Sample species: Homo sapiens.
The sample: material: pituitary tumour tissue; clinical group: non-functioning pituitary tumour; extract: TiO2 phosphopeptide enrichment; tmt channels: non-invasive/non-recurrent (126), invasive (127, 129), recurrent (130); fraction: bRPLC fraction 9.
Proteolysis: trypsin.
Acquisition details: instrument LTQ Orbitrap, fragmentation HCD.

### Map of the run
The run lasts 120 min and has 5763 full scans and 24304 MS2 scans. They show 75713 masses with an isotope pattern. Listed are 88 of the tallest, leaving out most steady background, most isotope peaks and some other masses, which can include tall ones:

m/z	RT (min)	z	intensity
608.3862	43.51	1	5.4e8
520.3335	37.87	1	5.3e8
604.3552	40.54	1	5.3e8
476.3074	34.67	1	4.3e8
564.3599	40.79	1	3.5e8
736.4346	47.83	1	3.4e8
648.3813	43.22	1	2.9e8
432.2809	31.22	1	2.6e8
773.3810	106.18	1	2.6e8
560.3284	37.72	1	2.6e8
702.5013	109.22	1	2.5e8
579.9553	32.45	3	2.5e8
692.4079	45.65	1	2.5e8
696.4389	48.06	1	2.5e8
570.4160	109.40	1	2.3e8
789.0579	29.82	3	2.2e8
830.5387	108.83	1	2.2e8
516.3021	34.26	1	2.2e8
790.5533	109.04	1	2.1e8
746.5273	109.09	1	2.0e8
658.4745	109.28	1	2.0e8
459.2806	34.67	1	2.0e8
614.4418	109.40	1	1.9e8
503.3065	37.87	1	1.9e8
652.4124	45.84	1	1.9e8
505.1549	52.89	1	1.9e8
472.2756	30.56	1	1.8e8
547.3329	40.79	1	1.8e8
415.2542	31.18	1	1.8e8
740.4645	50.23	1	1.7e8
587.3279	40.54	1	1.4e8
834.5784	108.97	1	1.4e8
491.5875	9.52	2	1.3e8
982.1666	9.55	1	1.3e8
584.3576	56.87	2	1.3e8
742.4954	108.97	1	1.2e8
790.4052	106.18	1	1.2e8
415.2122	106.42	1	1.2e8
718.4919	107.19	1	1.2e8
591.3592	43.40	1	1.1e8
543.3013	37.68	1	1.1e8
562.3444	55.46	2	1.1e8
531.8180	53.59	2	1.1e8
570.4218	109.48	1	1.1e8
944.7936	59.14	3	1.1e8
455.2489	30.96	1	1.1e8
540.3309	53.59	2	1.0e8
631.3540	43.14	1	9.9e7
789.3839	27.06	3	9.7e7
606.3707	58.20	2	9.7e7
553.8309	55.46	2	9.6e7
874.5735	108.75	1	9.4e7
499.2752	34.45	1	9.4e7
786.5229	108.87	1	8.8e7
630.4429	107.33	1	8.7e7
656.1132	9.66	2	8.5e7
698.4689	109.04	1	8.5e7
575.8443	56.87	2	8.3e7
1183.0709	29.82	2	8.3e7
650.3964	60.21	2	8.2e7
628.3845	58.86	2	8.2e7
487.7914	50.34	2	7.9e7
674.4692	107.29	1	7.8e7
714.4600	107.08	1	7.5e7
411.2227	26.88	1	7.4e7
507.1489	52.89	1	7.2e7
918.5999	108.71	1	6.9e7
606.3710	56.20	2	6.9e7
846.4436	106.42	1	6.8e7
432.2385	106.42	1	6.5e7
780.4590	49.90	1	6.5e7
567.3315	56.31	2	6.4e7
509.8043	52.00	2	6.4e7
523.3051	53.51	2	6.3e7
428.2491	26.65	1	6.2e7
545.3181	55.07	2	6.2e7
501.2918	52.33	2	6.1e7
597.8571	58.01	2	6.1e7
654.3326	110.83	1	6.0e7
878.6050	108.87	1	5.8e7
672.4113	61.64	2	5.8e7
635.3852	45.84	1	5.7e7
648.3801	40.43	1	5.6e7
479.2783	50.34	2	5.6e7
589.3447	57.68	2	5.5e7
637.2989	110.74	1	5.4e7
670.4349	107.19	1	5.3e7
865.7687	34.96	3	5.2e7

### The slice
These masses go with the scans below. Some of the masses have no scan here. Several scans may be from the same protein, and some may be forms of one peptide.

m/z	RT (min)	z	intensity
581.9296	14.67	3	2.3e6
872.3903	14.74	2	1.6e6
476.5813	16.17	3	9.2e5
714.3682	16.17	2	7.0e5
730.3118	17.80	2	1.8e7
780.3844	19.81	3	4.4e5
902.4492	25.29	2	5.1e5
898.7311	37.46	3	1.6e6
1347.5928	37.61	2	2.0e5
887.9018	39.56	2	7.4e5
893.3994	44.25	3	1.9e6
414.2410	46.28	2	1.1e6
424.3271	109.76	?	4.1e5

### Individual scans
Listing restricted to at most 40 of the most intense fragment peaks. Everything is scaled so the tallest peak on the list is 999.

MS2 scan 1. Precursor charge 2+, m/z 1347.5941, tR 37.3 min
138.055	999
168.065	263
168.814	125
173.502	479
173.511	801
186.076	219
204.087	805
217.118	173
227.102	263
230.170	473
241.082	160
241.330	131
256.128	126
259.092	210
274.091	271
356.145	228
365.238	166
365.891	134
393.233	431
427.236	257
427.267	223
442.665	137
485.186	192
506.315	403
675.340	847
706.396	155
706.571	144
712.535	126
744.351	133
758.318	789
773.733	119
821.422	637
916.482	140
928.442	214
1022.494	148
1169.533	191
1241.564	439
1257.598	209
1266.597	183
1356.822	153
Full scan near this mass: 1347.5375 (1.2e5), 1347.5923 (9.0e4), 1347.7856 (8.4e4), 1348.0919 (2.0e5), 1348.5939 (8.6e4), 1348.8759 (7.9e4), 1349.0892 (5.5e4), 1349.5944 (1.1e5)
Ranking:
- [+229.1629]-YLAEDSNM[+15.9949]SVPSEPSS[+79.9663]PQSSTR: 0.75
- [+229.1629]-YLAEDSNM[+15.9949]SVPSEPS[+79.9663]SPQSSTR: 0.10
These differ only in where the modification sits.
From: Serine/threonine-protein kinase PRP4 homolog (PRP4K, Q13523)
Fragment annotation, taking the likeliest candidate: y6 (675.340) | b5 (821.422) | intact tag (230.170) | y12-H3PO4 (1241.564) | b1 (393.233) | b2 (506.315) | y9-H3PO4 (928.442) | b8 (1169.533) | a1 (365.238) | b4 (706.396) | b7 (1022.494)

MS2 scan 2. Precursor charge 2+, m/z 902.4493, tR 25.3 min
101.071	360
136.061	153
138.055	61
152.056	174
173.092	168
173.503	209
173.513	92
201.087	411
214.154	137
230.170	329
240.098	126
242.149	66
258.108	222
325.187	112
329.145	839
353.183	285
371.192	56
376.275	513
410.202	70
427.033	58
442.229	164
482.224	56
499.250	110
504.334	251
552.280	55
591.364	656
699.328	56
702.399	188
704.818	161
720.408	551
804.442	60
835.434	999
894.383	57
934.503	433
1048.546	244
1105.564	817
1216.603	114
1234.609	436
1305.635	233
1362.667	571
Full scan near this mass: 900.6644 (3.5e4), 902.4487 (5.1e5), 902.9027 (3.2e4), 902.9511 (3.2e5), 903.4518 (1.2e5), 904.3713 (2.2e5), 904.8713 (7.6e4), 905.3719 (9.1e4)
Ranking:
- AEQLGAEGNVDESQK[+229.1629]: 0.99
From: Putative RNA-binding protein Luc7-like 1 (LUC7L, Q9NQ29)
Fragment annotation: y5 (835.434) | b3 (329.145) | y8 (1105.564) | y3 (591.364) | y11 (1362.667) | y4 (720.408) | y1 (376.275) | y9 (1234.609) | y6 (934.503) | b2 (201.087) | imm Q (101.071) | intact tag (230.170) | internal-EQL-H2O (353.183) | y2 (504.334) | y7 (1048.546) | y10 (1305.635) | internal-EQ (258.108) | y4-H2O (702.399) | a2 (173.092) | b4 (442.229) | internal-QL-CO (214.154) | internal-EQ-H2O (240.098) | y9-H2O (1216.603) | b5 (499.250) | internal-QL (242.149) | b7 (699.328) | internal-EQL (371.192) | b5-NH3 (482.224) | b6-H2O (552.280)

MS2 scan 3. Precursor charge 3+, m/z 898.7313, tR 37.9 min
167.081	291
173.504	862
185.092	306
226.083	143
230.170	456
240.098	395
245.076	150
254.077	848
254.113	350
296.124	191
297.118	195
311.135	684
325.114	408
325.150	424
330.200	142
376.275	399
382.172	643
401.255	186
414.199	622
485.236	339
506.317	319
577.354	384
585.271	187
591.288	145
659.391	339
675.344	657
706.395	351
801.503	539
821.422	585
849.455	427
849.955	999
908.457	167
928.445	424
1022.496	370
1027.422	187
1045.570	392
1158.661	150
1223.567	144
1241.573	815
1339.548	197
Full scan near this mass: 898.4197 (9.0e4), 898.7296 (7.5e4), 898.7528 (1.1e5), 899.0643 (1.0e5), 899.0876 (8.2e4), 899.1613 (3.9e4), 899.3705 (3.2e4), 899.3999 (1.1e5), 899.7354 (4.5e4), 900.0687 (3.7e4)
Ranking:
- [+229.1629]-YLAEDSNM[+15.9949]SVPSEPSS[+79.9663]PQSSTR: 0.70
- [+229.1629]-YLAEDSNM[+15.9949]SVPSEPS[+79.9663]SPQSSTR: 0.15
These differ only in where the modification sits.
From: Serine/threonine-protein kinase PRP4 homolog (PRP4K, Q13523)
Fragment annotation, taking the likeliest candidate: y12-H3PO4 (1241.573) | y6 (675.344) | b5 (821.422) | intact tag (230.170) | y9-H3PO4 (928.445) | b3 (577.354) | b7 (1022.496) | b4 (706.395) | b2 (506.317) | y12 (1339.548) | b6 (908.457)

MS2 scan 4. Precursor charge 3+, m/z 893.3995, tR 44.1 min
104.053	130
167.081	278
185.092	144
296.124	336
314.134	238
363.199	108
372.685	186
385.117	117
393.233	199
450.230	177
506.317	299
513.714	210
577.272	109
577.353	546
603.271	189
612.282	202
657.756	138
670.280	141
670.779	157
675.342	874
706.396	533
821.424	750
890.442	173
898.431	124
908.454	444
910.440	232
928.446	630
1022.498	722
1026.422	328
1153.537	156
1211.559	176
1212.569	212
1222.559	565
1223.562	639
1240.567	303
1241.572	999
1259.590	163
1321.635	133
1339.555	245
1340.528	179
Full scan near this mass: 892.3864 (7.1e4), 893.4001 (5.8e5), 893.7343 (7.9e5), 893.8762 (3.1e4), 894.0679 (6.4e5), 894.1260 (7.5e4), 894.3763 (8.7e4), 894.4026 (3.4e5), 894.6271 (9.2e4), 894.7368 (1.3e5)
Ranking:
- [+229.1629]-YLAEDSNMSVPSEPSS[+79.9663]PQSSTR: 0.90
- [+229.1629]-YLAEDSNMSVPSEPS[+79.9663]SPQSSTR: 0.05
These differ only in where the modification sits.
From: Serine/threonine-protein kinase PRP4 homolog (PRP4K, Q13523)
Fragment annotation, taking the likeliest candidate: y12-H3PO4 (1241.572) | y6 (675.342) | b5 (821.424) | b7 (1022.498) | b9-H2O iso1 (1223.562) | y9-H3PO4 (928.446) | b9-H2O (1222.559) | b3 (577.353) | b4 (706.396) | b6 (908.454) | internal-PSE-H2O (296.124) | y9 (1026.422) | b9 (1240.567) | b2 (506.317) | internal-PS-H2O (167.081) | y12 (1339.555) | internal-PSE (314.134) | a9 (1212.569) | y9++ (513.714) | b1 (393.233) | y7-H3PO4++ (372.685) | y4 (450.230) | b6-H2O (890.442) | y12++ iso1 (670.779) | b8 (1153.537) | internal-PS (185.092) | y12++ (670.280) | b10-H2O (1321.635) | imm M (104.053) | y3 (363.199)

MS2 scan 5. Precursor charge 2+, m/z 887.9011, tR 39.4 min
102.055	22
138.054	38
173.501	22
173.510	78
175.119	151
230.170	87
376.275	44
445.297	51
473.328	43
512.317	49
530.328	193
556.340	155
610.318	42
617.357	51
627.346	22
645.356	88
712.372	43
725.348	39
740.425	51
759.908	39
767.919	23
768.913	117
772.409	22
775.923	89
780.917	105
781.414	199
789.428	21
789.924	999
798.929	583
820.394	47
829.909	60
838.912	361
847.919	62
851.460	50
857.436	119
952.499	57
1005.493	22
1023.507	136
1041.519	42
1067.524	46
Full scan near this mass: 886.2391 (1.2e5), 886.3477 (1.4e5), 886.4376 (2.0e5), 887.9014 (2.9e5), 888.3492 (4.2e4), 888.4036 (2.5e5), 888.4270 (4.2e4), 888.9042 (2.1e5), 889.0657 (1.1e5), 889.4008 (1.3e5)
Ranking:
- [+229.1629]-TRS[+79.9663]PS[+79.9663]PDDILER: 0.75
- [+229.1629]-T[+79.9663]RSPS[+79.9663]PDDILER: 0.10
These differ only in where the modification sits.
From: Serine/threonine-protein kinase PRP4 homolog (PRP4K, Q13523)
Fragment annotation, taking the likeliest candidate: parent-H3PO4++ (838.912) | y4 (530.328) | b3-H3PO4 (556.340) | y1 (175.119) | y9-H3PO4 (1023.507) | y7 (857.436) | y5 (645.356) | intact tag (230.170) | y4-H2O (512.317) | b5-H3PO4 (820.394) | imm E (102.055) | y5-H2O (627.346)

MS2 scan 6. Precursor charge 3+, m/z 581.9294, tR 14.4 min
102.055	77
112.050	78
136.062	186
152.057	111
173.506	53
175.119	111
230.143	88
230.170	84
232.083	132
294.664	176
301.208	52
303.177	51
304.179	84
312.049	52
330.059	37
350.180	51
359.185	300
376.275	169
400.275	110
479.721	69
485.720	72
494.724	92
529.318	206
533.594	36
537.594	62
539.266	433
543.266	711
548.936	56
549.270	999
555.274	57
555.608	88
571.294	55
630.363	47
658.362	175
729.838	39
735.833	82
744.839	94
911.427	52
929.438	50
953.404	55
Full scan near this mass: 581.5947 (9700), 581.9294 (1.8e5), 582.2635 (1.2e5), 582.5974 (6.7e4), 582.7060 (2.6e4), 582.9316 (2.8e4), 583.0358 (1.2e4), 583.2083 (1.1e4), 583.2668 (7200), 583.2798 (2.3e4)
Ranking:
- [+229.1629]-AVEESS[+79.9663]DEERQR: 0.55
- [+229.1629]-AVEES[+79.9663]SDEERQR: 0.40
These differ only in where the modification sits.
From: HIRA-interacting protein 3 (HIRIP3, Q9BW71)
Fragment annotation, taking the likeliest candidate: parent-H3PO4+++ (549.270) | y5++ (359.185) | b3 (529.318) | y4++ (294.664) | b4 (658.362) | y1 (175.119) | b2 (400.275) | y8-H3PO4++ (494.724) | y3++ (230.143) | intact tag (230.170) | imm E (102.055) | y4-NH3 (571.294) | b1 (301.208) | y2 (303.177) | y5-H2O++ (350.180) | b7-H3PO4 (929.438) | a4 (630.363)

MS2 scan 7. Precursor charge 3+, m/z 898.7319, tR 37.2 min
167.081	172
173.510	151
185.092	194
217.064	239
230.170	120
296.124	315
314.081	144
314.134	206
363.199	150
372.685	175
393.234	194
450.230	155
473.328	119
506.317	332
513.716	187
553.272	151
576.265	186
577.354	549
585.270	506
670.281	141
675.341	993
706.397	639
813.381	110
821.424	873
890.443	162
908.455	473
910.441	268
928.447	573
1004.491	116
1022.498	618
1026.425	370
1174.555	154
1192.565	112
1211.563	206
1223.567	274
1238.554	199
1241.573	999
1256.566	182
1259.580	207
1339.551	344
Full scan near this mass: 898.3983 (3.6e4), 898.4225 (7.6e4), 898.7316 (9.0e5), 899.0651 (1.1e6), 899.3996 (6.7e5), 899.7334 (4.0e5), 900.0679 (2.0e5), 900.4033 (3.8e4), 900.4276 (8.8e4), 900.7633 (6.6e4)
Compared with scan 4, the neutral mass is about 16.00 Da heavier. Shared peaks include that scan's b7, y3, y4, y6, y9, y9++, y12 and y12++. Moved by the same mass: scan 4's b9 to 1256.566.
Ranking:
- [+229.1629]-YLAEDSNM[+15.9949]SVPSEPSS[+79.9663]PQSSTR: 0.90
- [+229.1629]-YLAEDSNM[+15.9949]SVPSEPS[+79.9663]SPQSSTR: 0.05
These differ only in where the modification sits.
From: Serine/threonine-protein kinase PRP4 homolog (PRP4K, Q13523)
Fragment annotation, taking the likeliest candidate: y12-H3PO4 (1241.573) | y6 (675.341) | b5 (821.424) | b4 (706.397) | b7 (1022.498) | y9-H3PO4 (928.447) | b3 (577.354) | b6 (908.455) | y9 (1026.425) | y12 (1339.551) | b2 (506.317) | internal-PSE-H2O (296.124) | internal-PSE (314.134) | b9-H2O (1238.554) | internal-PS (185.092) | b1 (393.234) | y9++ (513.716) | b9 (1256.566) | y7-H3PO4++ (372.685) | internal-PS-H2O (167.081) | b6-H2O (890.443) | y4 (450.230) | y3 (363.199) | y12++ (670.281) | intact tag (230.170) | b7-H2O (1004.491) | b9-CH4SO (1192.565)

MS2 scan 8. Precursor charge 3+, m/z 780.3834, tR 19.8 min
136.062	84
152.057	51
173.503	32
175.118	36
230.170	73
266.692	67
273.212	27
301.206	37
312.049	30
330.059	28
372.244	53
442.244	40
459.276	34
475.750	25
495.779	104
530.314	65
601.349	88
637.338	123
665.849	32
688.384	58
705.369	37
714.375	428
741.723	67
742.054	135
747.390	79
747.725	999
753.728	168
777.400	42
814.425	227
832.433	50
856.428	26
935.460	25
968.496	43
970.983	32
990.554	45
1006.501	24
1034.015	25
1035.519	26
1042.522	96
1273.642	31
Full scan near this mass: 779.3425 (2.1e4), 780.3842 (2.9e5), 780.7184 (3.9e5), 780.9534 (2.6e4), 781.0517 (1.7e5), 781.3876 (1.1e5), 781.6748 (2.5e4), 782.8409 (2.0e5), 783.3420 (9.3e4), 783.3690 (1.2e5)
Ranking:
- [+229.1629]-AASAASGS[+79.9663]PGPGEGSAGGEK[+229.1629]R: 0.99
From: Transcription intermediary factor 1-beta (TRIM28, Q13263)
Fragment annotation: parent-H3PO4+++ (747.725) | y13++ (714.375) | b8-H3PO4 (814.425) | y11++ (637.338) | y8++ (495.779) | b5 (601.349) | intact tag (230.170) | y2++ (266.692) | b4 (530.314) | b6 (688.384) | b2 (372.244) | y8 (990.554) | b10-H3PO4 (968.496) | y15-H3PO4++ (777.400) | y13-H2O++ (705.369) | b1 (301.206) | y1 (175.118) | b3 (459.276) | y20-H3PO4++ (970.983) | y12++ (665.849) | a1 (273.212) | y17-H3PO4++ (856.428) | y19-H3PO4++ (935.460)

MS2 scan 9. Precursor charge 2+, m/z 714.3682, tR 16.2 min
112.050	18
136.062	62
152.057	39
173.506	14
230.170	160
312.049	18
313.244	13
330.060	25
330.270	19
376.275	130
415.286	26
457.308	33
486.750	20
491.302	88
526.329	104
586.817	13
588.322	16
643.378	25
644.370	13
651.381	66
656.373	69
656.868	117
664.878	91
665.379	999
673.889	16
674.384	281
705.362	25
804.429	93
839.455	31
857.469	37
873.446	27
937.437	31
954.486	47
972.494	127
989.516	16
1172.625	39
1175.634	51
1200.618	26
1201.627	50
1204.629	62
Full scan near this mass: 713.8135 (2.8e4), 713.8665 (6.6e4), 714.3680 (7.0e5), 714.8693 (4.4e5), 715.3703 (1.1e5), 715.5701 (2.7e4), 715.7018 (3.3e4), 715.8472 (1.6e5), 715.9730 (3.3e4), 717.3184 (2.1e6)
Ranking:
- [+229.1629]-ARS[+79.9663]PTDDK[+229.1629]: 0.99
From: Serine/threonine-protein kinase PRP4 homolog (PRP4K, Q13523)
Fragment annotation: parent-H3PO4++ (665.379) | intact tag (230.170) | y1 (376.275) | b3-H3PO4 (526.329) | y5 (804.429) | y2 (491.302) | b7-H3PO4 (954.486) | b2 (457.308) | b6 (937.437) | b6-H3PO4 (839.455) | y6-H3PO4 (873.446) | parent-H2O++ (705.362) | y3-H2O (588.322)

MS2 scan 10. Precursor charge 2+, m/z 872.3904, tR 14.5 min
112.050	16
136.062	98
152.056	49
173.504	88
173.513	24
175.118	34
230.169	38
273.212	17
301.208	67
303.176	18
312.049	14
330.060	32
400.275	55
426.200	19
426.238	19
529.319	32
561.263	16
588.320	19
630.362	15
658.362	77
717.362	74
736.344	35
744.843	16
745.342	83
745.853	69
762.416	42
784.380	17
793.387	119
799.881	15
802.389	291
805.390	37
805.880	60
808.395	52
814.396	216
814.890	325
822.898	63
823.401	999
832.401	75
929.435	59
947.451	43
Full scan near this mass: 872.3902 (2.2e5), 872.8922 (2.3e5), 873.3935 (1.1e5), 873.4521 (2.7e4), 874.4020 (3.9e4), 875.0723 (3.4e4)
Ranking:
- [+229.1629]-AVEESS[+79.9663]DEERQR: 0.60
- [+229.1629]-AVEES[+79.9663]SDEERQR: 0.40
These differ only in where the modification sits.
From: HIRA-interacting protein 3 (HIRIP3, Q9BW71)
Fragment annotation, taking the likeliest candidate: parent-H3PO4++ (823.401) | b4 (658.362) | y5 (717.362) | b1 (301.208) | b7-H3PO4 (929.435) | b2 (400.275) | intact tag (230.169) | b11-H3PO4++ (736.344) | y1 (175.118) | b3 (529.319) | y4 (588.320) | y2 (303.176) | a1 (273.212) | a4 (630.362)

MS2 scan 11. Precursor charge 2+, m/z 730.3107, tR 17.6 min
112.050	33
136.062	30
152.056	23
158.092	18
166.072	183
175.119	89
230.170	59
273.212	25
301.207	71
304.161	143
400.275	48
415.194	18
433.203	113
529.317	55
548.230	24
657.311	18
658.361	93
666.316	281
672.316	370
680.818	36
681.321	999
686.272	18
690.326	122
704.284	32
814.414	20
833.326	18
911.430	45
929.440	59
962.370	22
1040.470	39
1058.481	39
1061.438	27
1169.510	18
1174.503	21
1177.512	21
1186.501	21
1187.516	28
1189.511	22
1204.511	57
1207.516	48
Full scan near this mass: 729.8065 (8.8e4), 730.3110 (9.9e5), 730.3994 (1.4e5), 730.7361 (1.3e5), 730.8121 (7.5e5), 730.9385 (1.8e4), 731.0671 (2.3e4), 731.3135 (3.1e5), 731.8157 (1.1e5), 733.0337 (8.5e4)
Ranking:
- [+229.1629]-AVEESS[+79.9663]DEER: 0.55
- [+229.1629]-AVEES[+79.9663]SDEER: 0.45
These differ only in where the modification sits.
From: HIRA-interacting protein 3 (HIRIP3, Q9BW71)
Fragment annotation, taking the likeliest candidate: parent-H3PO4++ (681.321) | y2 (304.161) | y3 (433.203) | b4 (658.361) | y1 (175.119) | b1 (301.207) | b7-H3PO4 (929.440) | intact tag (230.170) | b3 (529.317) | b2 (400.275) | b8-H3PO4 (1058.481) | y6-H3PO4 (704.284) | b9-H3PO4 (1187.516) | y9-H3PO4 (1061.438) | a1 (273.212) | y4 (548.230) | y8-H3PO4 (962.370) | b6-H3PO4 (814.414) | y7-H3PO4 (833.326) | y1-NH3 (158.092) | y3-H2O (415.194)

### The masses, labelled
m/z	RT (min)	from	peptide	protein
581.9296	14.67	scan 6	[+229.1629]-AVEESS[+79.9663]DEERQR (site uncertain)	HIRIP3
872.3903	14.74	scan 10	[+229.1629]-AVEESS[+79.9663]DEERQR (site uncertain)	HIRIP3
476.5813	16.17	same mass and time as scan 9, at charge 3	[+229.1629]-ARS[+79.9663]PTDDK[+229.1629]	PRP4K
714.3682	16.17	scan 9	[+229.1629]-ARS[+79.9663]PTDDK[+229.1629]	PRP4K
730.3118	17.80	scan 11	[+229.1629]-AVEESS[+79.9663]DEER (site uncertain)	HIRIP3
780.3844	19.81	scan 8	[+229.1629]-AASAASGS[+79.9663]PGPGEGSAGGEK[+229.1629]R	TRIM28
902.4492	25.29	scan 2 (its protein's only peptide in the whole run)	AEQLGAEGNVDESQK[+229.1629]	LUC7L (rests on one peptide)
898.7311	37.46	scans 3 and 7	[+229.1629]-YLAEDSNM[+15.9949]SVPSEPSS[+79.9663]PQSSTR (site uncertain)	PRP4K
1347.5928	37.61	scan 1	[+229.1629]-YLAEDSNM[+15.9949]SVPSEPSS[+79.9663]PQSSTR (site uncertain)	PRP4K
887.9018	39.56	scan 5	[+229.1629]-TRS[+79.9663]PS[+79.9663]PDDILER (site uncertain)	PRP4K
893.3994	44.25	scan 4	[+229.1629]-YLAEDSNMSVPSEPSS[+79.9663]PQSSTR (site uncertain)	PRP4K
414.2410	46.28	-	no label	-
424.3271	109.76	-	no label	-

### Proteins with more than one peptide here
- Scans 1, 3, 4, 5, 7 and 9: 3 peptides of Serine/threonine-protein kinase PRP4 homolog (PRP4K, Q13523). These scans cover residues 255-262 and 554-587 of its 1007 residues.
- Scans 6, 10 and 11: 2 peptides of HIRA-interacting protein 3 (HIRIP3, Q9BW71). These scans cover residues 138-149 of its 556 residues.